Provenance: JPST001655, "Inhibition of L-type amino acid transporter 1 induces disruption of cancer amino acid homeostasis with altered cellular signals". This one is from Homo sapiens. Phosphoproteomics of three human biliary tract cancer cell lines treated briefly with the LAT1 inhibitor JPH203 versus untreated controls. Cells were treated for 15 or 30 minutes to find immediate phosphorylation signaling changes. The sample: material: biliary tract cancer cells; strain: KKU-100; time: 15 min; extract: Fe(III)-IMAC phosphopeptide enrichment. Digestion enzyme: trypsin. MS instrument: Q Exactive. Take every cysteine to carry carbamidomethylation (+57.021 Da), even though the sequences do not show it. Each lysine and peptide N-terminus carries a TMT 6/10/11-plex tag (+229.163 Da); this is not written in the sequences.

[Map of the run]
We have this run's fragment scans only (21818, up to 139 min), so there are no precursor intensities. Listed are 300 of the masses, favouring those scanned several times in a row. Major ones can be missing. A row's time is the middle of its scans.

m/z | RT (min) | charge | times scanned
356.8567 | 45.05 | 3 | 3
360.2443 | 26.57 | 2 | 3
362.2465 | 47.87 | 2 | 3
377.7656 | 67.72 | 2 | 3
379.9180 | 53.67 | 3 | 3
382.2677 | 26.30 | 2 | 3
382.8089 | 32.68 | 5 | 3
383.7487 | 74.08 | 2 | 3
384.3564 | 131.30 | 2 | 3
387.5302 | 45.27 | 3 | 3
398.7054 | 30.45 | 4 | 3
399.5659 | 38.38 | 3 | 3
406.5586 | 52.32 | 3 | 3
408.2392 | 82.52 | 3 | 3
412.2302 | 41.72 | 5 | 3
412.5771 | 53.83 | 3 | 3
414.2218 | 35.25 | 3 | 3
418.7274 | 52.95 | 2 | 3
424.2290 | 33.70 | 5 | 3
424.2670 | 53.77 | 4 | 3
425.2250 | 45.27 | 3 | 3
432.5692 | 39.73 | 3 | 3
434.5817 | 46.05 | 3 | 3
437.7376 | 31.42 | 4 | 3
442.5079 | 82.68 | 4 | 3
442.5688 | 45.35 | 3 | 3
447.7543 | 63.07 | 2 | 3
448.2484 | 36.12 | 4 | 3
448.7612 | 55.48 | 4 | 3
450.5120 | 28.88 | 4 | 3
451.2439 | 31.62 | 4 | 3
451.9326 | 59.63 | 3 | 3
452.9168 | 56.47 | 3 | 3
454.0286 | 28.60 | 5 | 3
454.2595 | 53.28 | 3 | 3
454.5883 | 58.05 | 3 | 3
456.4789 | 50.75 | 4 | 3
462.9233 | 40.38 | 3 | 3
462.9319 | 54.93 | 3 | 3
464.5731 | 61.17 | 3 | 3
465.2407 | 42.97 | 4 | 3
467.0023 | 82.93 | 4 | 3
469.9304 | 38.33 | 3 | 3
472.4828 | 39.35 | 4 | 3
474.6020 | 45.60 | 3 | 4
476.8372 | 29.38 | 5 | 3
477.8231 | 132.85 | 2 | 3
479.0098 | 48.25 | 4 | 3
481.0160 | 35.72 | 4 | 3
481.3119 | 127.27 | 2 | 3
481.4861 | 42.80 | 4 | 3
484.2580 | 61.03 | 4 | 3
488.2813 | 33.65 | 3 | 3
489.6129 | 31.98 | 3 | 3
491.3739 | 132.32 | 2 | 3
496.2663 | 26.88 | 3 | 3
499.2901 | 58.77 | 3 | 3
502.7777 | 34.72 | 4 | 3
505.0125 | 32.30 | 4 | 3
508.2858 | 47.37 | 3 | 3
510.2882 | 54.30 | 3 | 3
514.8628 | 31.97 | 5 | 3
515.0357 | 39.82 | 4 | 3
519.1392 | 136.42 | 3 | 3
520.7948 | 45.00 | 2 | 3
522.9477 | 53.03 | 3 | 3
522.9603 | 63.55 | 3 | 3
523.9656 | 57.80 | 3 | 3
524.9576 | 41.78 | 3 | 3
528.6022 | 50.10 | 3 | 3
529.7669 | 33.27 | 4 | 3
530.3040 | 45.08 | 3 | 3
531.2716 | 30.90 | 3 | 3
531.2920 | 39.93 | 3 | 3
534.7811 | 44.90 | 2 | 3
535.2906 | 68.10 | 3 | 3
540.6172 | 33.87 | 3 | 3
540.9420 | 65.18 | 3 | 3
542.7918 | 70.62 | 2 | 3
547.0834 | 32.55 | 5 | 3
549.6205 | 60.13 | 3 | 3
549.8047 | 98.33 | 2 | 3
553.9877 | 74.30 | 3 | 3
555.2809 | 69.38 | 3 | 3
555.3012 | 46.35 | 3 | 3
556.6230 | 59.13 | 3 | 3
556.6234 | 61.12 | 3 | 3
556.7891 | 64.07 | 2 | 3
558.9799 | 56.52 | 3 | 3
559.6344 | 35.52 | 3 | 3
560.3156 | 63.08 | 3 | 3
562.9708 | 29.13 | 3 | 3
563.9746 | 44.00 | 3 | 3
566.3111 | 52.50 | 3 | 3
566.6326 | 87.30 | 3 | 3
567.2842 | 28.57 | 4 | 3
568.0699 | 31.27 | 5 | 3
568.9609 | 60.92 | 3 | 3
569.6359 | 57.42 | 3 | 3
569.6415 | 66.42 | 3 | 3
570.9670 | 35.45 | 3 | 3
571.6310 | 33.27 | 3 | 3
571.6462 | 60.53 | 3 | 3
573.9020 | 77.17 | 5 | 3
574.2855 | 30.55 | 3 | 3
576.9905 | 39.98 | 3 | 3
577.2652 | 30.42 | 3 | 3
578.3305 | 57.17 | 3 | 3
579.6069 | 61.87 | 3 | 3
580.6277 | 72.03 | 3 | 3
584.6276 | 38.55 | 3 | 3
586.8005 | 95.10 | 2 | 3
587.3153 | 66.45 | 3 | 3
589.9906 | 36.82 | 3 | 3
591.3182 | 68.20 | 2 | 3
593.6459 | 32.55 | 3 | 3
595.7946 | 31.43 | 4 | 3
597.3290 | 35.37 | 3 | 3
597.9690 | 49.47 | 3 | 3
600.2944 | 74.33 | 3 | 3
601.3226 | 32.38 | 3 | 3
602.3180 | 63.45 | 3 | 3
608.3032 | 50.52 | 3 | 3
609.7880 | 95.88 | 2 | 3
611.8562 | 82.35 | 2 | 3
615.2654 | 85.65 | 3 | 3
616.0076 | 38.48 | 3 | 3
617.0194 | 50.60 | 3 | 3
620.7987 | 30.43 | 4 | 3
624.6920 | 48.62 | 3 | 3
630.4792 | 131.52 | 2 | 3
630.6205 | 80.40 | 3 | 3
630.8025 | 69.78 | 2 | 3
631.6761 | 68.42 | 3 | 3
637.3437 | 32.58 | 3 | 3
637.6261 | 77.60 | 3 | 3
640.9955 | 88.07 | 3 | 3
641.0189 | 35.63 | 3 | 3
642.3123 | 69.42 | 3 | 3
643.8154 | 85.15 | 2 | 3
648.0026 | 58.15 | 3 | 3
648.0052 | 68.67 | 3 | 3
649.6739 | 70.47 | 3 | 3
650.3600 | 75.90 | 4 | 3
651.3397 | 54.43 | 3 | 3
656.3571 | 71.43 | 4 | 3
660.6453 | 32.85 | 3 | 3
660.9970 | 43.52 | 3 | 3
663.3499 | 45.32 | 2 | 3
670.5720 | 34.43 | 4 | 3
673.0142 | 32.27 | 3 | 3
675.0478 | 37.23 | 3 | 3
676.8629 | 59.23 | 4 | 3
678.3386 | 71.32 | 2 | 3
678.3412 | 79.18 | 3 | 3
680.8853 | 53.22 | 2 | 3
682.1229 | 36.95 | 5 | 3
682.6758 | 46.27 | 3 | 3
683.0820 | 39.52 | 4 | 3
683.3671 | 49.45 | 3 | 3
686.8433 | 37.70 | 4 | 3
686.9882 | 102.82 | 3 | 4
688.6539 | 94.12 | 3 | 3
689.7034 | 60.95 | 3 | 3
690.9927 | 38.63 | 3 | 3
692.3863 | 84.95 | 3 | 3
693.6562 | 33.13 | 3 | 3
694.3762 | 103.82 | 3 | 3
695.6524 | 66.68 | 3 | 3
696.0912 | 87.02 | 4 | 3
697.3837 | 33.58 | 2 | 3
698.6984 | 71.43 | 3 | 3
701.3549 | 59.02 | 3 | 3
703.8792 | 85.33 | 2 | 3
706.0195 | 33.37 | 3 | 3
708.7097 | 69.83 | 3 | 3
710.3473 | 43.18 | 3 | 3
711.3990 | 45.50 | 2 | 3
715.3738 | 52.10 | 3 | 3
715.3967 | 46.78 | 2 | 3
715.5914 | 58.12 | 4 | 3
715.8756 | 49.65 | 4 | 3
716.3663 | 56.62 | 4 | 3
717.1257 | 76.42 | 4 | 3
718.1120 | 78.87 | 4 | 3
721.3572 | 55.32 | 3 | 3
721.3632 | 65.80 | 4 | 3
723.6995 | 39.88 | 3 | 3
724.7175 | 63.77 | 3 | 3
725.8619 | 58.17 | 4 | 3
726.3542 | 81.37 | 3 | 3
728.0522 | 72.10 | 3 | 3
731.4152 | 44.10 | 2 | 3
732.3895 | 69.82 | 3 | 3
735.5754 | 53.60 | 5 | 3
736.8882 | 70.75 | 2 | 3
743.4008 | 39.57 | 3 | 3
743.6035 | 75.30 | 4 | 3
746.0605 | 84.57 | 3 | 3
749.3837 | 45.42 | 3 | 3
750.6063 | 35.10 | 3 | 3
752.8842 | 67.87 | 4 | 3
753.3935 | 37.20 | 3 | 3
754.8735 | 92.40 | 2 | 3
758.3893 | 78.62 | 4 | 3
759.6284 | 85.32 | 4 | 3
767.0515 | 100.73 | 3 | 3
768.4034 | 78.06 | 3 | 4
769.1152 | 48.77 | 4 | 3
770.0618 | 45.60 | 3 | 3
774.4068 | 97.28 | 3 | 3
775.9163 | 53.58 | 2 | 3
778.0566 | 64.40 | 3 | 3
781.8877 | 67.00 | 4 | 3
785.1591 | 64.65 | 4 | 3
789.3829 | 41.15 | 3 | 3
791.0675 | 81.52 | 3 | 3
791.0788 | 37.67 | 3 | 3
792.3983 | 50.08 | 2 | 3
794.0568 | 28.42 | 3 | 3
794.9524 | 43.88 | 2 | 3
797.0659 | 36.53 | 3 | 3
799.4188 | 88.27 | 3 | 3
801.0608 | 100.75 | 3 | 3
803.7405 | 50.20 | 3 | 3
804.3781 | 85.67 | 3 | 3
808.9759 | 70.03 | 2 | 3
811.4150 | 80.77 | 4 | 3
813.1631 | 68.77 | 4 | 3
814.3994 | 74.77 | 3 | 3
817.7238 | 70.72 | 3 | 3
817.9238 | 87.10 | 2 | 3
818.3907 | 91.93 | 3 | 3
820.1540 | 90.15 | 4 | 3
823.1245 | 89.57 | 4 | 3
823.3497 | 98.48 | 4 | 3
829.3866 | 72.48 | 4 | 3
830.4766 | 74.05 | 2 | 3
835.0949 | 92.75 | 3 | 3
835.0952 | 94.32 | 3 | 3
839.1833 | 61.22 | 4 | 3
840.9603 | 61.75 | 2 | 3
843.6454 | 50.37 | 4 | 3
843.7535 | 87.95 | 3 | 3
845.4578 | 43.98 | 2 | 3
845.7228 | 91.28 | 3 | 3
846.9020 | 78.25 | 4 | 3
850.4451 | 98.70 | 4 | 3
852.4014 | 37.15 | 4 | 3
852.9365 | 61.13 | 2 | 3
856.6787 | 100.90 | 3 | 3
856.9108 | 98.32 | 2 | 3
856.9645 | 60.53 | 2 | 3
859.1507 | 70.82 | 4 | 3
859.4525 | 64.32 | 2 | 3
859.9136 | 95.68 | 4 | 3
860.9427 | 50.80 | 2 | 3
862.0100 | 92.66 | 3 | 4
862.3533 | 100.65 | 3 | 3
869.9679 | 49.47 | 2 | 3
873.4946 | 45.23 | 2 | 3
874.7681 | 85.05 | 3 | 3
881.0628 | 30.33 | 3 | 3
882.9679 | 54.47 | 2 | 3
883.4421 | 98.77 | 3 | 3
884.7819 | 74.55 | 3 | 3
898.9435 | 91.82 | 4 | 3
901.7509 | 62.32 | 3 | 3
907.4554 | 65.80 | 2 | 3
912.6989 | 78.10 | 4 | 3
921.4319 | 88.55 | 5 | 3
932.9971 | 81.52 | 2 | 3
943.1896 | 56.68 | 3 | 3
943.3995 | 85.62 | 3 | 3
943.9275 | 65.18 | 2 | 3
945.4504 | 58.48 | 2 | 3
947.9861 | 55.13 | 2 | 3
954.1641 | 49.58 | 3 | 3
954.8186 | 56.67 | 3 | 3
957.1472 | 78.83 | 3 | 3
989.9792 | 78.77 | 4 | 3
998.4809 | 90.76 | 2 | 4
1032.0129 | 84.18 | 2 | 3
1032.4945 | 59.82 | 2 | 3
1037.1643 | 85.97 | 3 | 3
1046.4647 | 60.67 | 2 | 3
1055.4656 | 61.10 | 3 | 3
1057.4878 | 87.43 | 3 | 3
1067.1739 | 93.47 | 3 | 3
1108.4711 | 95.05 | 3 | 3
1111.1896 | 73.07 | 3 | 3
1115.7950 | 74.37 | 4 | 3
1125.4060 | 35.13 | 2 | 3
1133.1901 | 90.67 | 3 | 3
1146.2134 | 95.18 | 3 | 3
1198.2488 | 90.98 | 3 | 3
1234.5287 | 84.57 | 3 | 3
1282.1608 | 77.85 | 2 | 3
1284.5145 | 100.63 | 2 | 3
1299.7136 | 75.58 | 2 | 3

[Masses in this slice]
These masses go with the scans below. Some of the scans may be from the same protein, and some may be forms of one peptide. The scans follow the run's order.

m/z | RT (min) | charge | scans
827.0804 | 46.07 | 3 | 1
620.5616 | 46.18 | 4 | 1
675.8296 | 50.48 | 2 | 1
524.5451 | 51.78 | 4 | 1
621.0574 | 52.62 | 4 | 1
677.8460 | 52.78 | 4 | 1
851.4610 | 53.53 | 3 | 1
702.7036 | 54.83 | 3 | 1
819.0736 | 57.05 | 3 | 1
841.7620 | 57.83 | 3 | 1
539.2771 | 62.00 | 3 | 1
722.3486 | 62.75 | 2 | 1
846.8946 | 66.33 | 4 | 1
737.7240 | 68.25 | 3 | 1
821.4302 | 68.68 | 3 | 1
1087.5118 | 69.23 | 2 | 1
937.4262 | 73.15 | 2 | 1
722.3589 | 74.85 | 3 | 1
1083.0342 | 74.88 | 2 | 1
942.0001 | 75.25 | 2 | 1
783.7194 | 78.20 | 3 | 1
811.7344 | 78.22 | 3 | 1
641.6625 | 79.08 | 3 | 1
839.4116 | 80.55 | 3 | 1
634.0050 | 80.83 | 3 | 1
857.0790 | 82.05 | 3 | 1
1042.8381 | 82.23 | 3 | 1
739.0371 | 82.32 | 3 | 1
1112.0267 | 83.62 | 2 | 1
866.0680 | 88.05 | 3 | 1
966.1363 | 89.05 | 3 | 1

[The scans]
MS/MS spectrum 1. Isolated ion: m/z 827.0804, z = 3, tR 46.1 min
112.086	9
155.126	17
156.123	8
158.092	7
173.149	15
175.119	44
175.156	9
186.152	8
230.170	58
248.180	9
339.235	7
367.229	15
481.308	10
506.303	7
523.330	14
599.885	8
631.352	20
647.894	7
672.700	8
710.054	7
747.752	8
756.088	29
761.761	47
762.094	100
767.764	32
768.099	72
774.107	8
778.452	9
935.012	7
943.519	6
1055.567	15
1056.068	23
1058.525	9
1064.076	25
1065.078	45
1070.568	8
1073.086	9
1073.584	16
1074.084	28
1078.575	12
Fragment assignments: 175.119 (y1), 631.352 (y5), 367.229 (b1), 523.330 (b2), 158.092 (y1-NH3), 1058.525 (y9-H3PO4), 506.303 (b2-NH3), 339.235 (a1), 112.086 (imm(R-NH3)), 230.170 (tag ion)
Possible peptides: {"HRIS[+79.9663]KYS[+79.9663]QTESQQIR": 0.25, "HRIS[+79.9663]KYSQT[+79.9663]ESQQIR": 0.20, "HRISKY[+79.9663]S[+79.9663]QTESQQIR": 0.20, "HRISKY[+79.9663]SQT[+79.9663]ESQQIR": 0.15}
Too few site-determining ions to place the modification firmly.
Protein: Polyamine-transporting ATPase 13A3 (ATP13A3, Q9H7F0), if the peptide is right

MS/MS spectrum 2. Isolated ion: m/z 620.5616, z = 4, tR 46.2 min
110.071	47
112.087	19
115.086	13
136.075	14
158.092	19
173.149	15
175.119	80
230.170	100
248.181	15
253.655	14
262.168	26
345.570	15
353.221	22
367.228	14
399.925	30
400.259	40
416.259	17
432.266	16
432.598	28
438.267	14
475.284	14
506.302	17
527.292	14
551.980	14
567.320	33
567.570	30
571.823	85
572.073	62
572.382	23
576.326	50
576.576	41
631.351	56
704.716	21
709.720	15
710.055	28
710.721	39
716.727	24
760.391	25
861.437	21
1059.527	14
Fragment assignments: 175.119 (y1), 416.259 (y3), 631.351 (y5), 760.391 (y6), 861.437 (y7), 367.228 (b1), 262.168 (b2++), 158.092 (y1-NH3), 527.292 (y4-NH3), 506.302 (b2-NH3), 253.655 (b2-NH3++), 353.221 (b4-H3PO4++), 110.071 (imm(H)), 112.087 (imm(R-NH3)), 136.075 (imm(Y)), 230.170 (tag ion)
Possible peptides: {"HRIS[+79.9663]KYS[+79.9663]QTESQQIR": 0.70, "HRIS[+79.9663]KY[+79.9663]SQTESQQIR": 0.20}
Too few site-determining ions to place the modification firmly.
Protein: Polyamine-transporting ATPase 13A3 (ATP13A3, Q9H7F0)

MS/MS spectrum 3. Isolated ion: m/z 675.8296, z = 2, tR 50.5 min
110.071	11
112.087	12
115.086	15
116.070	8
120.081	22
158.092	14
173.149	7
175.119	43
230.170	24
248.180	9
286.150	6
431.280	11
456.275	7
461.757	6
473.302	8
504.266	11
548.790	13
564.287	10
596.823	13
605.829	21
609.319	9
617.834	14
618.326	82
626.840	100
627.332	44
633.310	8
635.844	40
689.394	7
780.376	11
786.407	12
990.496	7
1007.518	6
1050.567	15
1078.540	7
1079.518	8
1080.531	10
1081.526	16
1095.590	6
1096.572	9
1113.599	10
Fragment assignments: 175.119 (y1), 564.287 (y6), 473.302 (b2), 158.092 (y1-NH3), 286.150 (y3-NH3), 633.310 (y7-H3PO4), 780.376 (y8-H3PO4), 456.275 (b2-NH3), 689.394 (b4-H3PO4), 1007.518 (b8-H3PO4), 504.266 (b8-H3PO4++), 626.840 (precursor-H3PO4++), 112.087 (imm(R-NH3)), 120.081 (imm(F)), 230.170 (tag ion)
Possible peptides: {"SRFS[+79.9663]GGFGAR": 0.99}
Protein: ATP-dependent RNA helicase DDX3X (DDX3X, O00571)

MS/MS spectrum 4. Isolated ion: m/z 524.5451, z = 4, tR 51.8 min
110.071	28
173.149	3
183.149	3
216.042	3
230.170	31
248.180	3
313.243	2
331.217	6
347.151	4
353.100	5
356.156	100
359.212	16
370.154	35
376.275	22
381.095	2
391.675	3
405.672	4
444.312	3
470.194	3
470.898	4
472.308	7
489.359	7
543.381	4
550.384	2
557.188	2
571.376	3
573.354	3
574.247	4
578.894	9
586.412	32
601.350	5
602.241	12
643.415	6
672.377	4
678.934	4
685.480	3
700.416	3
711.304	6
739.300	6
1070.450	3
Fragment assignments: 376.275 (y1), 489.359 (y2), 586.412 (y3), 685.480 (y4), 550.384 (y6++), 578.894 (y7++), 643.415 (y8++), 678.934 (y9++), 359.212 (b1), 602.241 (b2), 739.300 (b3), 370.154 (b3++), 405.672 (b4++), 470.194 (b5++), 470.898 (b8+++), 331.217 (a1), 574.247 (a2), 711.304 (a3), 353.100 (internal Y[+79.9663]H-CO), 381.095 (internal Y[+79.9663]H), 472.308 (internal GGK), 571.376 (internal GGKV), 601.350 (internal EGGK), 110.071 (imm(H)), 216.042 (imm(Y(ph))), 230.170 (tag ion)
Possible peptides: {"EY[+79.9663]HAEGGKVPIK": 0.99}
Protein: Epidermal growth factor receptor (EGFR, P00533)

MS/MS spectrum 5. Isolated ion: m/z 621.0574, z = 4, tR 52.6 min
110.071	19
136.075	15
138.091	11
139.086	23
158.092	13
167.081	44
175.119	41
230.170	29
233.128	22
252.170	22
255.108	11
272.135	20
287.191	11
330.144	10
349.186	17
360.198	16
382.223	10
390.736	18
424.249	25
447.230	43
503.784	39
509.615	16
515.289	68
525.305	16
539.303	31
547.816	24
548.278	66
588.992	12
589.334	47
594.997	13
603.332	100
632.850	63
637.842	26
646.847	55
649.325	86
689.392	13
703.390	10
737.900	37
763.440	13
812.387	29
Fragment assignments: 175.119 (y1), 360.198 (y3), 447.230 (y4), 548.278 (y5), 649.325 (y6), 812.387 (y7), 287.191 (b1), 424.249 (b2), 390.736 (b5++), 503.784 (b7++), 539.303 (b8++), 603.332 (b9++), 646.847 (b10++), 703.390 (b11++), 158.092 (y1-NH3), 272.135 (y2-NH3), 763.440 (b5-NH3), 382.223 (b5-NH3++), 637.842 (b10-H2O++), 737.900 (b12-H3PO4++), 110.071 (imm(H)), 136.075 (imm(Y)), 230.170 (tag ion)
Possible peptides: {"GHLSRPEAQSLS[+79.9663]PYTTSANR": 0.98}
Protein: Metastasis-associated protein MTA2 (MTA2, O94776)

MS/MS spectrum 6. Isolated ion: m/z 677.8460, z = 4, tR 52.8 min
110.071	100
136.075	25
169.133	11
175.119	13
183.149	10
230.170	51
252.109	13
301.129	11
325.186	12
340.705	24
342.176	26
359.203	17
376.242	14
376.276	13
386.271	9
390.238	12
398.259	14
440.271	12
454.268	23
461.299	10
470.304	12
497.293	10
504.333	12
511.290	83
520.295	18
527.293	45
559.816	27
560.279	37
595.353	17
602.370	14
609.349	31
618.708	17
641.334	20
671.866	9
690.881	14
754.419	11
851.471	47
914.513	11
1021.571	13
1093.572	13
Fragment assignments: 175.119 (y1), 359.203 (y3), 527.293 (y5), 641.334 (y6), 754.419 (y7), 851.471 (y8), 1093.572 (y10), 386.271 (b1), 560.279 (b8++), 342.176 (y3-NH3), 340.705 (b5-H3PO4++), 390.238 (b6-H3PO4++), 454.268 (b7-H3PO4++), 1021.571 (b8-H3PO4), 511.290 (b8-H3PO4++), 559.816 (b9-H3PO4++), 609.349 (b10-H3PO4++), 690.881 (b11-H3PO4++), 252.109 (internal HN), 301.129 (internal YH), 325.186 (internal PLN), 110.071 (imm(H)), 136.075 (imm(Y)), 230.170 (tag ion)
Possible peptides: {"RPAGS[+79.9663]VQNPVYHNQPLNPAPSR": 0.99}
Protein: Epidermal growth factor receptor (EGFR, P00533)

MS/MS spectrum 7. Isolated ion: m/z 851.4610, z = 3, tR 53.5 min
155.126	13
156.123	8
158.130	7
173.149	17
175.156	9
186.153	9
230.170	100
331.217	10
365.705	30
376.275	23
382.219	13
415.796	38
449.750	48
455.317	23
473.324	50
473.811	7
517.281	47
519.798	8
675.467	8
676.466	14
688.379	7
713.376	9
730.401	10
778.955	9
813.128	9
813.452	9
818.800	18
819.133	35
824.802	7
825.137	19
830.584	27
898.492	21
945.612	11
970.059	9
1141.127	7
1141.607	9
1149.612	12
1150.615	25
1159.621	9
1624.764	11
Fragment assignments: 376.275 (y1), 473.324 (y2), 830.584 (y3), 415.796 (y3++), 945.612 (y4), 778.955 (y11++), 331.217 (b1), 517.281 (b3), 730.401 (b5), 365.705 (b5++), 455.317 (y2-H2O), 713.376 (b5-NH3), 898.492 (b7-H3PO4), 449.750 (b7-H3PO4++), 818.800 (precursor-H3PO4+++), 230.170 (tag ion), 819.133 (precursor-H3PO4+++ M+1)
Possible peptides: {"TADGRVS[+79.9663]PAGGTLDDKPK": 0.99}
Protein: HMG box transcription factor BBX (BBX, Q8WY36)

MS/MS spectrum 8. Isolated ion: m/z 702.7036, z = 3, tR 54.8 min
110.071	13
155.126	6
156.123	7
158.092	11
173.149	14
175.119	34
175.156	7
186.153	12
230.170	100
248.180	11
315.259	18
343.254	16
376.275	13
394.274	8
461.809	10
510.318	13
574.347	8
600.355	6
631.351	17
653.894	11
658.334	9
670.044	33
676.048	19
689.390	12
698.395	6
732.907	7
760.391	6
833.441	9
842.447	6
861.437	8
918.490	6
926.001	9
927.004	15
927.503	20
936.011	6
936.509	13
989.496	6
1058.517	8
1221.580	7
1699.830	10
Fragment assignments: 175.119 (y1), 631.351 (y5), 760.391 (y6), 861.437 (y7), 989.496 (y8), 343.254 (b1), 394.274 (b3++), 158.092 (y1-NH3), 1058.517 (y9-H3PO4), 1221.580 (y10-H3PO4), 833.441 (y12-H3PO4++), 510.318 (b5-H3PO4++), 574.347 (b6-H3PO4++), 689.390 (b8-H3PO4++), 732.907 (b9-H3PO4++), 315.259 (a1), 670.044 (precursor-H3PO4+++), 230.170 (tag ion)
Possible peptides: {"ISKYS[+79.9663]QTESQQIR": 0.99}
Protein: Polyamine-transporting ATPase 13A3 (ATP13A3, Q9H7F0)

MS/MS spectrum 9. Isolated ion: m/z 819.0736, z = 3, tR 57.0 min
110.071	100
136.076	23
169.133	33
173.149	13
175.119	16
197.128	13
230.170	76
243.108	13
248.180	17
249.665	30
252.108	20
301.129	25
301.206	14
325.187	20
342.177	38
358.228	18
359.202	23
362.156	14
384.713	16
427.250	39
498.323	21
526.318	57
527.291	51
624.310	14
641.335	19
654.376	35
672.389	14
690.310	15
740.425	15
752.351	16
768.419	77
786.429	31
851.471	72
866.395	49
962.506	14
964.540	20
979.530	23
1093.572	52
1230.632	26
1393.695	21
Relative to scan 6, the neutral mass is about 253.16 Da lighter. Recurring here: scan 6's y1, y3, y5, y6, y8 and y10.
Fragment assignments: 175.119 (y1), 359.202 (y3), 527.291 (y5), 641.335 (y6), 851.471 (y8), 979.530 (y9), 1093.572 (y10), 1230.632 (y11), 1393.695 (y12), 301.206 (b1), 358.228 (b2), 752.351 (b5), 866.395 (b6), 342.177 (y3-NH3), 624.310 (y6-NH3), 962.506 (y9-NH3), 427.250 (b3-H3PO4), 526.318 (b4-H3PO4), 654.376 (b5-H3PO4), 768.419 (b6-H3PO4), 964.540 (b8-H3PO4), 169.133 (internal PV-CO), 197.128 (internal PV), 243.108 (internal QN), 252.108 (internal HN), 301.129 (internal YH), 325.187 (internal PLN), 110.071 (imm(H)), 136.076 (imm(Y)), 230.170 (tag ion)
Possible peptides: {"AGS[+79.9663]VQNPVYHNQPLNPAPSR": 0.99}
Protein: Epidermal growth factor receptor (EGFR, P00533)

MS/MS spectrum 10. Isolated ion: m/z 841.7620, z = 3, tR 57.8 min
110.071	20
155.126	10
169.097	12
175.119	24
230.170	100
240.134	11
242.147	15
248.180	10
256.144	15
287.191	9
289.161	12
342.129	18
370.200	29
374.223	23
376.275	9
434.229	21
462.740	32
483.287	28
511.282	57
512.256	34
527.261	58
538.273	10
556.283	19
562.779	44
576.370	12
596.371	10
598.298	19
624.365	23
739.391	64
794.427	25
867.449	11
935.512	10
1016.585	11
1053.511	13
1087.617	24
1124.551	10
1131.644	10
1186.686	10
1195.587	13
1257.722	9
Fragment assignments: 175.119 (y1), 289.161 (y2), 287.191 (b1), 374.223 (b2), 511.282 (b3), 256.144 (b3++), 624.365 (b4), 739.391 (b5), 370.200 (b5++), 867.449 (b6), 434.229 (b6++), 462.740 (b7++), 1053.511 (b8), 527.261 (b8++), 1124.551 (b9), 562.779 (b9++), 1195.587 (b10), 598.298 (b10++), 935.512 (b14++), 556.283 (y5-H3PO4), 1131.644 (y8-H3PO4), 483.287 (a3), 596.371 (a4), 242.147 (internal AAV), 576.370 (internal AFK), 110.071 (imm(H)), 230.170 (tag ion)
Possible peptides: {"GSHLDQGEAAVAFKPTS[+79.9663]NR": 0.70, "GSHLDQGEAAVAFKPT[+79.9663]SNR": 0.30}
Too few site-determining ions to place the modification firmly.
Protein: Epidermal growth factor receptor kinase substrate 8 (EPS8, Q12929)

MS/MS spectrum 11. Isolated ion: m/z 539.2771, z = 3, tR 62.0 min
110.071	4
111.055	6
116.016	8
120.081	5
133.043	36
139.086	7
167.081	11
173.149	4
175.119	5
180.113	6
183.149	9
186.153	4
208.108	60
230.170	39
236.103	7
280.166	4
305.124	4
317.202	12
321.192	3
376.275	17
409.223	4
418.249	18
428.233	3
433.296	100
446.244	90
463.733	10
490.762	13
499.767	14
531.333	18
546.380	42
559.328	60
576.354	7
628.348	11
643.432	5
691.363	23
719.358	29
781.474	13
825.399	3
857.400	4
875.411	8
Fragment assignments: 376.275 (y1), 433.296 (y2), 546.380 (y3), 643.432 (y4), 317.202 (b1), 446.244 (b2), 559.328 (b3), 719.358 (b4), 428.233 (b2-H2O), 875.411 (b6-H3PO4), 418.249 (a2), 531.333 (a3), 691.363 (a4), 133.043 (imm(C(cam))), 230.170 (tag ion)
Possible peptides: {"SELCSS[+79.9663]PLGK": 0.75, "SELCS[+79.9663]SPLGK": 0.20}
Too few site-determining ions to place the modification firmly.
Protein: Little elongation complex subunit 1 (ICE1, Q9Y2F5)

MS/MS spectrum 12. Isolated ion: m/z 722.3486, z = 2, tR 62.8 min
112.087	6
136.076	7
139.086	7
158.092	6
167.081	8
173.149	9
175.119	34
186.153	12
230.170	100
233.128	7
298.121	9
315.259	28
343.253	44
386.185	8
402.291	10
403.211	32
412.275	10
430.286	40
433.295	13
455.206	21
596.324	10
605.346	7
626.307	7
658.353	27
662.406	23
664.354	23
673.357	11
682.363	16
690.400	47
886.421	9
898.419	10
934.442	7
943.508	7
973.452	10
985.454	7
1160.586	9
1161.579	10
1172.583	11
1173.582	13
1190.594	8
Fragment assignments: 175.119 (y1), 403.211 (y3), 343.253 (b1), 430.286 (b2), 690.400 (b4), 158.092 (y1-NH3), 386.185 (y3-NH3), 412.275 (b2-H2O), 943.508 (b7-H3PO4), 315.259 (a1), 402.291 (a2), 662.406 (a4), 673.357 (precursor-H3PO4++), 112.087 (imm(R-NH3)), 136.076 (imm(Y)), 230.170 (tag ion)
Possible peptides: {"LSPYPSS[+79.9663]PMR": 0.85, "LSPYPS[+79.9663]SPMR": 0.15}
Too few site-determining ions to place the modification firmly.
Protein: WD repeat-containing protein 47 (WDR47, O94967)

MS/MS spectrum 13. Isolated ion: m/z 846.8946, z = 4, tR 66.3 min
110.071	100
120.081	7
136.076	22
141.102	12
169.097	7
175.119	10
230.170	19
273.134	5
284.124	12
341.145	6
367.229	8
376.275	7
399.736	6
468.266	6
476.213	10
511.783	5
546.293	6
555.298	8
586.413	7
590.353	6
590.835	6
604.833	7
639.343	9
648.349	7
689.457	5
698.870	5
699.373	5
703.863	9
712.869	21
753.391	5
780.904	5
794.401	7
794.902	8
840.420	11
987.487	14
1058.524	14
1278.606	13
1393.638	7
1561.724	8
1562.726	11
Fragment assignments: 175.119 (y1), 753.391 (y6), 840.420 (y7), 987.487 (y8), 1058.524 (y9), 1278.606 (y11), 1393.638 (y12), 1561.724 (y14), 399.736 (b5-H3PO4++), 468.266 (b6-H3PO4++), 511.783 (b7-H3PO4++), 555.298 (b8-H3PO4++), 604.833 (b9-H3PO4++), 712.869 (b11-H3PO4++), 794.401 (b12-H3PO4++), 141.102 (internal PA-CO), 169.097 (internal PA), 284.124 (internal PAD), 341.145 (internal PADG), 110.071 (imm(H)), 120.081 (imm(F)), 136.076 (imm(Y)), 230.170 (tag ion), 794.902 (b12-H3PO4++ M+1), 1562.726 (y14 M+1)
Possible peptides: {"RLS[+79.9663]TEHSSVSEYHPADGYAFSSNIYTR as its M+1 isotope": 0.60, "RLST[+79.9663]EHSSVSEYHPADGYAFSSNIYTR as its M+1 isotope": 0.40}
Too few site-determining ions to place the modification firmly.
Protein: Epidermal growth factor receptor kinase substrate 8 (EPS8, Q12929)

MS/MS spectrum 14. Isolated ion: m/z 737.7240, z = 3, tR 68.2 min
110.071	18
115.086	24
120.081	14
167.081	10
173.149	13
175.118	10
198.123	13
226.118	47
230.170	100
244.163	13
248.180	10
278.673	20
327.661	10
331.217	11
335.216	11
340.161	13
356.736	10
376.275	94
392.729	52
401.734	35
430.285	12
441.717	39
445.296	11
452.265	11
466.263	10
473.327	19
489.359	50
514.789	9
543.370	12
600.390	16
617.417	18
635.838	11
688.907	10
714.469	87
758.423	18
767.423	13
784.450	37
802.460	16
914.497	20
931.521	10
Fragment assignments: 376.275 (y1), 489.359 (y2), 617.417 (y3), 714.469 (y4), 331.217 (b1), 244.163 (b2++), 327.661 (b3++), 441.717 (b5++), 600.390 (y3-NH3), 278.673 (b3-H3PO4++), 335.216 (b4-H3PO4++), 784.450 (b5-H3PO4), 392.729 (b5-H3PO4++), 931.521 (b6-H3PO4), 466.263 (b6-H3PO4++), 514.789 (b7-H3PO4++), 635.838 (b9-H3PO4++), 198.123 (internal PQ-CO), 226.118 (internal PQ), 340.161 (internal PQN), 120.081 (imm(F)), 230.170 (tag ion)
Possible peptides: {"TRS[+79.9663]LDFPQNEPQIK": 0.98}
Protein: Serum response factor-binding protein 1 (SRFBP1, Q8NEF9)

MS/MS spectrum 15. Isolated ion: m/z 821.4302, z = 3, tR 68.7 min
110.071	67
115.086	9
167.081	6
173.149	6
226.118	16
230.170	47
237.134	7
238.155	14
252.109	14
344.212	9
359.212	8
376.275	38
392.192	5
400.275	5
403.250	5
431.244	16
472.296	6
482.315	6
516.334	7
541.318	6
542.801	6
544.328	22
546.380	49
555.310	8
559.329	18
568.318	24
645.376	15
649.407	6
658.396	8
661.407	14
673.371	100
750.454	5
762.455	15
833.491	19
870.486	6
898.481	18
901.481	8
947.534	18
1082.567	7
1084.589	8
Fragment assignments: 376.275 (y1), 546.380 (y3), 661.407 (y4), 762.455 (y5), 833.491 (y6), 947.534 (y7), 1084.589 (y8), 542.801 (y8++), 344.212 (b1), 431.244 (b2), 544.328 (b3), 673.371 (b4), 898.481 (b6), 1082.567 (b8-H3PO4), 403.250 (a2), 516.334 (a3), 645.376 (a4), 870.486 (a6), 226.118 (internal PQ), 237.134 (internal VH), 252.109 (internal HN), 110.071 (imm(H)), 230.170 (tag ion)
Possible peptides: {"NSLEPQTT[+79.9663]VVHNATDGIK": 0.60, "NSLEPQT[+79.9663]TVVHNATDGIK": 0.40}
Too few site-determining ions to place the modification firmly.
Protein: Isoform 9 of Calcium/calmodulin-dependent protein kinase type II subunit gamma (CAMK2G, Q13555-9)

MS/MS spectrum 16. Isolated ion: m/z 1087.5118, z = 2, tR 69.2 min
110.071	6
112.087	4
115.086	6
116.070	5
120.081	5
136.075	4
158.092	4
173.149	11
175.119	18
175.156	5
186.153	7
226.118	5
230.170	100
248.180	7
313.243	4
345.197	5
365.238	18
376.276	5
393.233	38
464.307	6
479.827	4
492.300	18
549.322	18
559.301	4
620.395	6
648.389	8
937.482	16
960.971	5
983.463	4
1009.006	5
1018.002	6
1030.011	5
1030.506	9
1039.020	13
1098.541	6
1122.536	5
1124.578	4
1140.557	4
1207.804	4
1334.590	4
Fragment assignments: 175.119 (y1), 393.233 (b1), 492.300 (b2), 549.322 (b3), 648.389 (b4), 937.482 (b7), 158.092 (y1-NH3), 365.238 (a1), 464.307 (a2), 620.395 (a4), 112.087 (imm(R-NH3)), 120.081 (imm(F)), 136.075 (imm(Y)), 230.170 (tag ion)
Possible peptides: {"YVGVSSDSVGGFRYS[+79.9663]ER": 0.50, "YVGVSSDS[+79.9663]VGGFRYSER": 0.30, "YVGVSSDSVGGFRY[+79.9663]SER": 0.05}
Too few site-determining ions to place the modification firmly.
Protein: Clathrin interactor 1 (CLINT1, Q14677)

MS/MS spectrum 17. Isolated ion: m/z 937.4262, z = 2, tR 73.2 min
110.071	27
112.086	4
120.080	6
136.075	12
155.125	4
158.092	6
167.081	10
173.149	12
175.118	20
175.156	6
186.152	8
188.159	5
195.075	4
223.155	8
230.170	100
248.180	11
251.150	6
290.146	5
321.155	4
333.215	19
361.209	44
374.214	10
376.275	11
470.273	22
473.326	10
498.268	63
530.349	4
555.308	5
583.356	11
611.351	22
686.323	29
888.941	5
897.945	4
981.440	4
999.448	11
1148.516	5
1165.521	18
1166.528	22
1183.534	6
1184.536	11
Fragment assignments: 175.118 (y1), 686.323 (y5), 999.448 (y8), 361.209 (b1), 498.268 (b2), 611.351 (b3), 158.092 (y1-NH3), 321.155 (y2-NH3), 981.440 (y8-H2O), 1165.521 (y10-H3PO4), 333.215 (a1), 470.273 (a2), 583.356 (a3), 223.155 (internal HL-CO), 251.150 (internal HL), 110.071 (imm(H)), 112.086 (imm(R-NH3)), 120.080 (imm(F)), 136.075 (imm(Y)), 230.170 (tag ion), 1166.528 (y10-H3PO4 M+1)
Possible peptides: {"MHLPS[+79.9663]PTDSNFYR": 0.98}
Protein: Epidermal growth factor receptor (EGFR, P00533)

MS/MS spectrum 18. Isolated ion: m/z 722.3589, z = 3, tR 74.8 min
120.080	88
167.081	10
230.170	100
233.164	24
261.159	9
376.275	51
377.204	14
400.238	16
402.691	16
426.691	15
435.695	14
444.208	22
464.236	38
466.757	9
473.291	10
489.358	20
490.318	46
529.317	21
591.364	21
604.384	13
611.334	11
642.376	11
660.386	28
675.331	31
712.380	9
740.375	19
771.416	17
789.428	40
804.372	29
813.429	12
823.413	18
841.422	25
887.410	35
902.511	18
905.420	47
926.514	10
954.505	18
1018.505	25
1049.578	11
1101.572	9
Fragment assignments: 376.275 (y1), 490.318 (y2), 591.364 (y3), 887.410 (y5), 444.208 (y5++), 377.204 (b1), 464.236 (b2), 675.331 (b4), 804.372 (b5), 905.420 (b6), 1018.505 (b7), 473.291 (y2-NH3), 660.386 (y4-H3PO4), 789.428 (y5-H3PO4), 435.695 (y5-NH3++), 902.511 (y6-H3PO4), 1049.578 (y7-H3PO4), 400.238 (b2-CH4SO), 611.334 (b4-CH4SO), 740.375 (b5-CH4SO), 841.422 (b6-CH4SO), 954.505 (b7-CH4SO), 1101.572 (b8-CH4SO), 233.164 (internal LF-CO), 261.159 (internal LF), 120.080 (imm(F)), 230.170 (tag ion)
Possible peptides: {"M[+15.9949]SPNETLFLES[+79.9663]TNK": 0.95}
Protein: Ras-related GTP-binding protein C (RRAGC, Q9HB90) (or a close relative)

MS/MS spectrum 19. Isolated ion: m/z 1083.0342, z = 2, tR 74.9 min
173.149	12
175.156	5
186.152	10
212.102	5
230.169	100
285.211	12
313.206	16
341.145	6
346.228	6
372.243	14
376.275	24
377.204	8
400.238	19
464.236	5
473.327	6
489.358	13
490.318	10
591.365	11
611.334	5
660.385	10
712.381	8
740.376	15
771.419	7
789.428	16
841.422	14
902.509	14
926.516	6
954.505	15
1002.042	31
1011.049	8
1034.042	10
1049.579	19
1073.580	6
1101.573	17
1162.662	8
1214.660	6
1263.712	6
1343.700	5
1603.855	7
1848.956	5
The same neutral mass as scan 18, at another charge and at about the same time. The peaks in common include scan 18's b1, b2, y1, y2 and y3.
Fragment assignments: 376.275 (y1), 490.318 (y2), 591.365 (y3), 377.204 (b1), 464.236 (b2), 660.385 (y4-H3PO4), 789.428 (y5-H3PO4), 902.509 (y6-H3PO4), 1049.579 (y7-H3PO4), 1162.662 (y8-H3PO4), 1263.712 (y9-H3PO4), 1603.855 (y12-H3PO4), 400.238 (b2-CH4SO), 611.334 (b4-CH4SO), 740.376 (b5-CH4SO), 841.422 (b6-CH4SO), 954.505 (b7-CH4SO), 1101.573 (b8-CH4SO), 1214.660 (b9-CH4SO), 1343.700 (b10-CH4SO), 1034.042 (precursor-H3PO4++), 341.145 (internal PNE), 230.169 (tag ion)
Possible peptides: {"M[+15.9949]SPNETLFLES[+79.9663]TNK": 0.98}
Protein: Ras-related GTP-binding protein C (RRAGC, Q9HB90) (or a close relative)

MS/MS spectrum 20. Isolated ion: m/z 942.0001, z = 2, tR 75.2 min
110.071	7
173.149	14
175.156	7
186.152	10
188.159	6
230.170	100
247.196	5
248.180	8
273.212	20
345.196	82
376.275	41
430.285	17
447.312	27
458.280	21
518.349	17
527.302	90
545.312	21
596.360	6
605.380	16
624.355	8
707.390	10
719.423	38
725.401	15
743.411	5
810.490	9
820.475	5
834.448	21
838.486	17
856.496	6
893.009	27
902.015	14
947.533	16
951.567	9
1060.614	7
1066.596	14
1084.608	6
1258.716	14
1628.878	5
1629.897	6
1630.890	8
Fragment assignments: 376.275 (y1), 447.312 (y2), 518.349 (y3), 605.380 (y4), 719.423 (y5), 834.448 (y6), 947.533 (y7), 1060.614 (y8), 1258.716 (y10), 345.196 (b1), 458.280 (b2), 527.302 (b3-H3PO4), 624.355 (b4-H3PO4), 725.401 (b5-H3PO4), 838.486 (b6-H3PO4), 951.567 (b7-H3PO4), 1066.596 (b8-H3PO4), 430.285 (a2), 893.009 (precursor-H3PO4++), 230.170 (tag ion)
Possible peptides: {"DLS[+79.9663]PTLIDNSAAK": 0.90, "DLSPT[+79.9663]LIDNSAAK": 0.05}
Too few site-determining ions to place the modification firmly.
Protein: CTTNBP2 N-terminal-like protein (CTTNBP2NL, Q9P2B4)

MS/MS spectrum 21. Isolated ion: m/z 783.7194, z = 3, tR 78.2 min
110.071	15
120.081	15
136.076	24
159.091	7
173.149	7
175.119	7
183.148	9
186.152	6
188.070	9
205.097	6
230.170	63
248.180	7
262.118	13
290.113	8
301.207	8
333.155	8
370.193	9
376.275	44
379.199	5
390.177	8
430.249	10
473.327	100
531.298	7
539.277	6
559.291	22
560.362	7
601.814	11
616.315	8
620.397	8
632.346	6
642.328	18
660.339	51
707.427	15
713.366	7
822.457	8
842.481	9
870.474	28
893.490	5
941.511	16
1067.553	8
Fragment assignments: 376.275 (y1), 473.327 (y2), 620.397 (y3), 707.427 (y4), 822.457 (y5), 893.490 (y6), 301.207 (b1), 430.249 (b2), 559.291 (b3), 660.339 (b4), 870.474 (b6), 941.511 (b7), 642.328 (b4-H2O), 1067.553 (b9-H3PO4), 531.298 (a3), 632.346 (a4), 842.481 (a6), 120.081 (imm(F)), 136.076 (imm(Y)), 230.170 (tag ion)
Possible peptides: {"AEETPLAGS[+79.9663]YGAADSFPK": 0.80, "AEETPLAGSY[+79.9663]GAADSFPK": 0.20}
Too few site-determining ions to place the modification firmly.
Protein: Ras-related GTP-binding protein C (RRAGC, Q9HB90)

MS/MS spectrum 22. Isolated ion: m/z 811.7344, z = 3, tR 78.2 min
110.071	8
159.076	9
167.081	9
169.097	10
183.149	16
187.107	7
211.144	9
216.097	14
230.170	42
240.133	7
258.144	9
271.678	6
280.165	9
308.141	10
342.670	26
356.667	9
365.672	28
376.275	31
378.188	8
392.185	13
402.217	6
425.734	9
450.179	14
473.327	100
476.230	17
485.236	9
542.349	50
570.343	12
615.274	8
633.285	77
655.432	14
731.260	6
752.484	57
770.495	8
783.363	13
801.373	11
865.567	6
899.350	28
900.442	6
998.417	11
Fragment assignments: 376.275 (y1), 473.327 (y2), 425.734 (y5++), 731.260 (b4), 899.350 (b6), 998.417 (b7), 542.349 (y3-H3PO4), 271.678 (y3-H3PO4++), 655.432 (y4-H3PO4), 752.484 (y5-H3PO4), 865.567 (y6-H3PO4), 633.285 (b4-H3PO4), 801.373 (b6-H3PO4), 900.442 (b7-H3PO4), 159.076 (internal SA), 169.097 (internal PA), 183.149 (internal LP-CO), 187.107 (internal VS), 211.144 (internal LP), 216.097 (internal SQ), 240.133 (internal AVS-H2O), 258.144 (internal AVS), 230.170 (tag ion)
Possible peptides: {"SCSS[+79.9663]PAVSAVSQLPLS[+79.9663]PK": 0.70, "SCS[+79.9663]SPAVSAVSQLPLS[+79.9663]PK": 0.20, "S[+79.9663]CSSPAVSAVSQLPLS[+79.9663]PK": 0.05}
Too few site-determining ions to place the modification firmly.
Protein: Little elongation complex subunit 1 (ICE1, Q9Y2F5)

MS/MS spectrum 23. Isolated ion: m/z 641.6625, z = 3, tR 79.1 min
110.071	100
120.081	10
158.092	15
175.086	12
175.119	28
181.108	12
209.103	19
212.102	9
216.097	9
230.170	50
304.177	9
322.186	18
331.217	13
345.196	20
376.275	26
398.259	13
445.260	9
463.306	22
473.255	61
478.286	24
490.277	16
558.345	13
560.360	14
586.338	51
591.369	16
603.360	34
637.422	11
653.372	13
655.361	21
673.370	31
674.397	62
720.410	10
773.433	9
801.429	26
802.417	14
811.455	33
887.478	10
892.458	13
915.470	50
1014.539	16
Fragment assignments: 175.119 (y1), 322.186 (y2), 345.196 (b1), 473.255 (b2), 586.338 (b3), 673.370 (b4), 801.429 (b5), 915.470 (b6), 1014.539 (b7), 158.092 (y1-NH3), 304.177 (y2-H2O), 490.277 (y4-H3PO4), 603.360 (y5-H3PO4), 674.397 (y6-H3PO4), 811.455 (y7-H3PO4), 655.361 (b4-H2O), 445.260 (a2), 558.345 (a3), 773.433 (a5), 887.478 (a6), 181.108 (internal HA-CO), 209.103 (internal HA), 216.097 (internal SQ), 110.071 (imm(H)), 120.081 (imm(F)), 230.170 (tag ion)
Possible peptides: {"DQLSQNVHALVS[+79.9663]FR": 0.99}
Protein: SH2 domain-containing protein 5 (SH2D5, Q6ZV89)

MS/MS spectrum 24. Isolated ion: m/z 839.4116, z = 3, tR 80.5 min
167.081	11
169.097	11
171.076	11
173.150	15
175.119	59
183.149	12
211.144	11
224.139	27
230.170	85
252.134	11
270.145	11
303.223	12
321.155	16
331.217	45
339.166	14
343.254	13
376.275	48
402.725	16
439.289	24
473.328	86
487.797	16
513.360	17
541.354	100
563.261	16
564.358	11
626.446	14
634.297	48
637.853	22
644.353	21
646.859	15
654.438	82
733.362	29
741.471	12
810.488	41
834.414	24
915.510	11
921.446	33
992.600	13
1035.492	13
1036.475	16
Fragment assignments: 175.119 (y1), 563.261 (y4), 634.297 (y5), 733.362 (y6), 834.414 (y7), 921.446 (y8), 1035.492 (y9), 331.217 (b1), 541.354 (b3), 654.438 (b4), 741.471 (b5), 1036.475 (y19-NH3++), 810.488 (b6-H3PO4), 303.223 (a1), 513.360 (a3), 626.446 (a4), 183.149 (internal PL-CO), 211.144 (internal PL), 230.170 (tag ion)
Possible peptides: {"TPLLSS[+79.9663]LSATSNNSTVACIDR": 0.60, "TPLLSSLS[+79.9663]ATSNNSTVACIDR": 0.20, "TPLLSSLSATS[+79.9663]NNSTVACIDR": 0.05, "TPLLSSLSAT[+79.9663]SNNSTVACIDR": 0.05}
Too few site-determining ions to place the modification firmly.
Protein: Epidermal growth factor receptor (EGFR, P00533)

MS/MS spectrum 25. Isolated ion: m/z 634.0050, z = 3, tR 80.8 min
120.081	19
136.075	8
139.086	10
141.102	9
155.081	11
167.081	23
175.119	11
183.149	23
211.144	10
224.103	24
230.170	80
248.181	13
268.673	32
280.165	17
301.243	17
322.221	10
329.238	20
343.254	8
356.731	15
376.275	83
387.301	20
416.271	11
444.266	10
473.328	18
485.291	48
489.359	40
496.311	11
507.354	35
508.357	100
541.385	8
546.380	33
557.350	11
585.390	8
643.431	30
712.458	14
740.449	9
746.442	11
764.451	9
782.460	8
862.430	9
Fragment assignments: 376.275 (y1), 489.359 (y2), 546.380 (y3), 643.431 (y4), 322.221 (y4++), 329.238 (b1), 416.271 (b2), 712.458 (y5-H3PO4), 356.731 (y5-H3PO4++), 485.291 (b3-H3PO4), 782.460 (b6-H3PO4), 862.430 (b6-H2O), 301.243 (a1), 230.170 (tag ion)
Possible peptides: {"VSS[+79.9663]PLSPLS[+79.9663]PGIK": 0.85, "VSSPLS[+79.9663]PLS[+79.9663]PGIK": 0.10}
Too few site-determining ions to place the modification firmly.
Protein: CTTNBP2 N-terminal-like protein (CTTNBP2NL, Q9P2B4)

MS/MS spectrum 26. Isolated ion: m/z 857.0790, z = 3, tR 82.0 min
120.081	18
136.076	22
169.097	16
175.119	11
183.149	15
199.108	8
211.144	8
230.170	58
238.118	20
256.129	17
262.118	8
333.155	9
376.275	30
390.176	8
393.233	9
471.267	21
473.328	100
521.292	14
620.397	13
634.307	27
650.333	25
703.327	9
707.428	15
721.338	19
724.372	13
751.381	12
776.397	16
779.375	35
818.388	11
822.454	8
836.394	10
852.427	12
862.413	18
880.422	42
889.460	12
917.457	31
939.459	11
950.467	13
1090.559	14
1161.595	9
Fragment assignments: 376.275 (y1), 473.328 (y2), 620.397 (y3), 707.428 (y4), 822.454 (y5), 393.233 (b1), 521.292 (b3), 650.333 (b4), 779.375 (b5), 880.422 (b6), 1090.559 (b8), 1161.595 (b9), 836.394 (y14-H2O++), 862.413 (b6-H2O), 751.381 (a5), 852.427 (a6), 183.149 (internal PL-CO), 199.108 (internal TP), 211.144 (internal PL), 120.081 (imm(F)), 136.076 (imm(Y)), 230.170 (tag ion)
Possible peptides: {"YGAEETPLAGS[+79.9663]YGAADSFPK": 0.65, "YGAEETPLAGSY[+79.9663]GAADSFPK": 0.35}
Too few site-determining ions to place the modification firmly.
Protein: Ras-related GTP-binding protein C (RRAGC, Q9HB90)

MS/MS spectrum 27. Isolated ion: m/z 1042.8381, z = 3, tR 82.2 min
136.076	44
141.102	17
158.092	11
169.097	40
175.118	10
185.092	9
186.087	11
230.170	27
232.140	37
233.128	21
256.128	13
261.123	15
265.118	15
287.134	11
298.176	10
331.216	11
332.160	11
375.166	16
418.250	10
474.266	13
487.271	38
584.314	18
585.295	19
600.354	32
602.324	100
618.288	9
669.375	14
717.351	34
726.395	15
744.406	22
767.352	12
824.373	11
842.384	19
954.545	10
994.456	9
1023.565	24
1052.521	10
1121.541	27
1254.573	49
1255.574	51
Fragment assignments: no assignments
Possible peptides: unidentified

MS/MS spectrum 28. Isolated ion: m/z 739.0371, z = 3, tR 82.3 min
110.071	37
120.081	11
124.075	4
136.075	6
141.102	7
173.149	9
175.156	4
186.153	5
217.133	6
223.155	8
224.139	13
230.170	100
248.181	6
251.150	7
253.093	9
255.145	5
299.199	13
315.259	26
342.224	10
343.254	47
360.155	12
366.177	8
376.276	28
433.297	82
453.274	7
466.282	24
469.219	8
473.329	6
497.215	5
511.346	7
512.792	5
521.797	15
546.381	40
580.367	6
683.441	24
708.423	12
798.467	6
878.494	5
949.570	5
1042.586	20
Fragment assignments: 376.276 (y1), 433.297 (y2), 546.381 (y3), 683.441 (y4), 342.224 (y4++), 798.467 (y5), 1042.586 (y7), 521.797 (y7++), 343.254 (b1), 511.346 (b3), 512.792 (y7-H2O++), 580.367 (b4-H3PO4), 708.423 (b5-H3PO4), 315.259 (a1), 223.155 (internal HL-CO), 251.150 (internal HL), 253.093 (internal DH), 360.155 (internal PFD), 366.177 (internal DHL), 497.215 (internal PFDH), 110.071 (imm(H)), 120.081 (imm(F)), 230.170 (tag ion)
Possible peptides: {"IPAS[+79.9663]QTS[+79.9663]VPFDHLGK": 0.50, "IPAS[+79.9663]QT[+79.9663]SVPFDHLGK": 0.35, "IPASQT[+79.9663]S[+79.9663]VPFDHLGK": 0.10}
Too few site-determining ions to place the modification firmly.
Protein: Casein kinase I isoform epsilon (CSNK1E, P49674)

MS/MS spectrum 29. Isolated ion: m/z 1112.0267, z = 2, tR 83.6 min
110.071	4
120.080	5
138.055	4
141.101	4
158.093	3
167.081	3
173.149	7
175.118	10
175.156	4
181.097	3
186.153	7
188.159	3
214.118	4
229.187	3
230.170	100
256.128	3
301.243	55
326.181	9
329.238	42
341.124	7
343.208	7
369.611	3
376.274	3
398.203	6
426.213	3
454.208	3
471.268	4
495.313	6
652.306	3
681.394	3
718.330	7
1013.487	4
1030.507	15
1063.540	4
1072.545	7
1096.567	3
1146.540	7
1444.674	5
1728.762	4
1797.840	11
Fragment assignments: 175.118 (y1), 343.208 (y3), 471.268 (y4), 718.330 (y6), 1030.507 (y9), 1444.674 (y13), 329.238 (b1), 158.093 (y1-NH3), 326.181 (y3-NH3), 1013.487 (y9-NH3), 495.313 (b3-H3PO4), 681.394 (b4-H3PO4), 301.243 (a1), 214.118 (internal NV), 230.170 (tag ion)
Possible peptides: {"VPS[+79.9663]WGLEDNVVCSQPAR": 0.99}
Protein: Tax1-binding protein 1 (TAX1BP1, Q86VP1)

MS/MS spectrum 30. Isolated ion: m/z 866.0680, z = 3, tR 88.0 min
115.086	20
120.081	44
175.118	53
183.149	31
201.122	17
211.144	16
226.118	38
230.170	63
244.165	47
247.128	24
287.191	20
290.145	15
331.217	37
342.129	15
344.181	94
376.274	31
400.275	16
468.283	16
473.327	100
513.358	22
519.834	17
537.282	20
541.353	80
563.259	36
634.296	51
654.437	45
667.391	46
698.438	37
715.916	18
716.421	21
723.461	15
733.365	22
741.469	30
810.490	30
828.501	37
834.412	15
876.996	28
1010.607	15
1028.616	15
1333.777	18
Fragment assignments: 175.118 (y1), 290.145 (y2), 563.259 (y4), 634.296 (y5), 733.365 (y6), 834.412 (y7), 331.217 (b1), 541.353 (b3), 654.437 (b4), 741.469 (b5), 828.501 (b6), 1028.616 (b8), 723.461 (b5-H2O), 810.490 (b6-H2O), 1010.607 (b8-H2O), 400.275 (a2), 513.358 (a3), 183.149 (internal PL-CO), 201.122 (internal LS), 211.144 (internal PL), 230.170 (tag ion)
Possible peptides: {"TPLLSSLSATS[+79.9663]NNS[+79.9663]TVACIDR": 0.35, "TPLLSSLSAT[+79.9663]SNNS[+79.9663]TVACIDR": 0.30, "TPLLSSLSAT[+79.9663]S[+79.9663]NNSTVACIDR": 0.20}
Too few site-determining ions to place the modification firmly.
Protein: Epidermal growth factor receptor (EGFR, P00533)

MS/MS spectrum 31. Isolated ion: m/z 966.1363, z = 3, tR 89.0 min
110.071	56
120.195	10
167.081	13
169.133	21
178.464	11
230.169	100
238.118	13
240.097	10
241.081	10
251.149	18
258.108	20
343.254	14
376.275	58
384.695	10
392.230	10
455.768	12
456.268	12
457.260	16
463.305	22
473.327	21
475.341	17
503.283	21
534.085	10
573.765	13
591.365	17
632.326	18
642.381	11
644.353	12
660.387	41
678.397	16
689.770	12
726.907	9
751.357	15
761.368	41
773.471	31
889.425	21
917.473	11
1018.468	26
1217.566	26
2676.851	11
Fragment assignments: 376.275 (y1), 463.305 (y2), 591.365 (y3), 343.254 (b1), 503.283 (b2), 632.326 (b3), 761.368 (b4), 889.425 (b5), 1018.468 (b6), 1217.566 (b8), 660.387 (y4-H3PO4), 773.471 (y5-H3PO4), 455.768 (y6-H3PO4++), 240.097 (internal EQ-H2O), 251.149 (internal LH), 258.108 (internal EQ), 110.071 (imm(H)), 230.169 (tag ion), 456.268 (y6-H3PO4++ M+1)
Possible peptides: {"ICEEQEQALQEMGLHLS[+79.9663]QSK": 0.99}
Protein: RUN and FYVE domain-containing protein 1 (RUFY1, Q96T51)

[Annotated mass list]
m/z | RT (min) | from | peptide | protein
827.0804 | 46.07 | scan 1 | HRIS[+79.9663]KYS[+79.9663]QTESQQIR (only a guess) | ATP13A3, if the peptide is right
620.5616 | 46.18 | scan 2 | HRIS[+79.9663]KYS[+79.9663]QTESQQIR (site uncertain) | ATP13A3
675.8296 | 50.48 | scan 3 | SRFS[+79.9663]GGFGAR | DDX3X
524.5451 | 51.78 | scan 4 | EY[+79.9663]HAEGGKVPIK | EGFR
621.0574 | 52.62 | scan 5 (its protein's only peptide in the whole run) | GHLSRPEAQSLS[+79.9663]PYTTSANR | MTA2 (rests on one peptide)
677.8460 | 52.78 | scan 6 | RPAGS[+79.9663]VQNPVYHNQPLNPAPSR | EGFR
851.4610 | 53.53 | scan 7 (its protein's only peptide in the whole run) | TADGRVS[+79.9663]PAGGTLDDKPK | BBX (rests on one peptide)
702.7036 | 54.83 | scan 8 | ISKYS[+79.9663]QTESQQIR | ATP13A3
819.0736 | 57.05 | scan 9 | AGS[+79.9663]VQNPVYHNQPLNPAPSR | EGFR
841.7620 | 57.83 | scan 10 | GSHLDQGEAAVAFKPTS[+79.9663]NR (site uncertain) | EPS8
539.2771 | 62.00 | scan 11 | SELCSS[+79.9663]PLGK (site uncertain) | ICE1
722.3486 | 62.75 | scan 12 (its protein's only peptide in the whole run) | LSPYPSS[+79.9663]PMR (site uncertain) | WDR47 (rests on one peptide)
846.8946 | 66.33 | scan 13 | RLS[+79.9663]TEHSSVSEYHPADGYAFSSNIYTR as its M+1 isotope (site uncertain) | EPS8
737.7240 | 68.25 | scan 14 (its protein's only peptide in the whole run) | TRS[+79.9663]LDFPQNEPQIK | SRFBP1 (rests on one peptide)
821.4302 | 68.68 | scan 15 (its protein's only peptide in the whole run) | NSLEPQTT[+79.9663]VVHNATDGIK (site uncertain) | CAMK2G (rests on one peptide)
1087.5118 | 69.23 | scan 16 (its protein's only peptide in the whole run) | YVGVSSDSVGGFRYS[+79.9663]ER (site uncertain) | CLINT1 (rests on one peptide)
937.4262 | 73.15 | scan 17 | MHLPS[+79.9663]PTDSNFYR | EGFR
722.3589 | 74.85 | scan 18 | M[+15.9949]SPNETLFLES[+79.9663]TNK | RRAGC (or a close relative)
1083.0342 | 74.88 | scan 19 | M[+15.9949]SPNETLFLES[+79.9663]TNK | RRAGC (or a close relative)
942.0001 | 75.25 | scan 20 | DLS[+79.9663]PTLIDNSAAK (site uncertain) | CTTNBP2NL
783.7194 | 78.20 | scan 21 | AEETPLAGS[+79.9663]YGAADSFPK (site uncertain) | RRAGC
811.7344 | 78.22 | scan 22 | SCSS[+79.9663]PAVSAVSQLPLS[+79.9663]PK (site uncertain) | ICE1
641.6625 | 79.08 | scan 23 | DQLSQNVHALVS[+79.9663]FR | SH2D5
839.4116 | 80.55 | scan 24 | TPLLSS[+79.9663]LSATSNNSTVACIDR (site uncertain) | EGFR
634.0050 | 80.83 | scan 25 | VSS[+79.9663]PLSPLS[+79.9663]PGIK (site uncertain) | CTTNBP2NL
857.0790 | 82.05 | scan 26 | YGAEETPLAGS[+79.9663]YGAADSFPK (site uncertain) | RRAGC
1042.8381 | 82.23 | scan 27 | unknown | -
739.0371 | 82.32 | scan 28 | IPAS[+79.9663]QTS[+79.9663]VPFDHLGK (site uncertain) | CSNK1E
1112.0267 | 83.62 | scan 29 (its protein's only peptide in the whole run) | VPS[+79.9663]WGLEDNVVCSQPAR | TAX1BP1 (rests on one peptide)
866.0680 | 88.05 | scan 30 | TPLLSSLSATS[+79.9663]NNS[+79.9663]TVACIDR (site uncertain) | EGFR
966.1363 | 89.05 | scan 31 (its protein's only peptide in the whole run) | ICEEQEQALQEMGLHLS[+79.9663]QSK | RUFY1 (rests on one peptide)

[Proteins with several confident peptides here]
- Scans 2 and 8: 2 peptides of Polyamine-transporting ATPase 13A3 (ATP13A3, Q9H7F0). These scans cover residues 124-138 of its 1226 residues. Scan 1 may belong here too.
- Scans 4, 6, 9, 17, 24 and 30: 5 peptides of Epidermal growth factor receptor (EGFR, P00533). These scans cover residues 868-879, 987-999, 1032-1052 and 1100-1121 of its 1210 residues.
- Scans 10 and 13: 2 peptides of Epidermal growth factor receptor kinase substrate 8 (EPS8, Q12929). These scans cover residues 474-519 of its 822 residues.
- Scans 11 and 22: 2 peptides of Little elongation complex subunit 1 (ICE1, Q9Y2F5). These scans cover residues 528-537 and 1888-1905 of its 2266 residues.
- Scans 18, 19, 21 and 26: 3 peptides of Ras-related GTP-binding protein C (RRAGC, Q9HB90). These scans cover residues 5-24 and 85-98 of its 399 residues. 1 of the peptides could also come from a close relative.
- Scans 20 and 25: 2 peptides of CTTNBP2 N-terminal-like protein (CTTNBP2NL, Q9P2B4). These scans cover residues 486-498 and 555-567 of its 639 residues.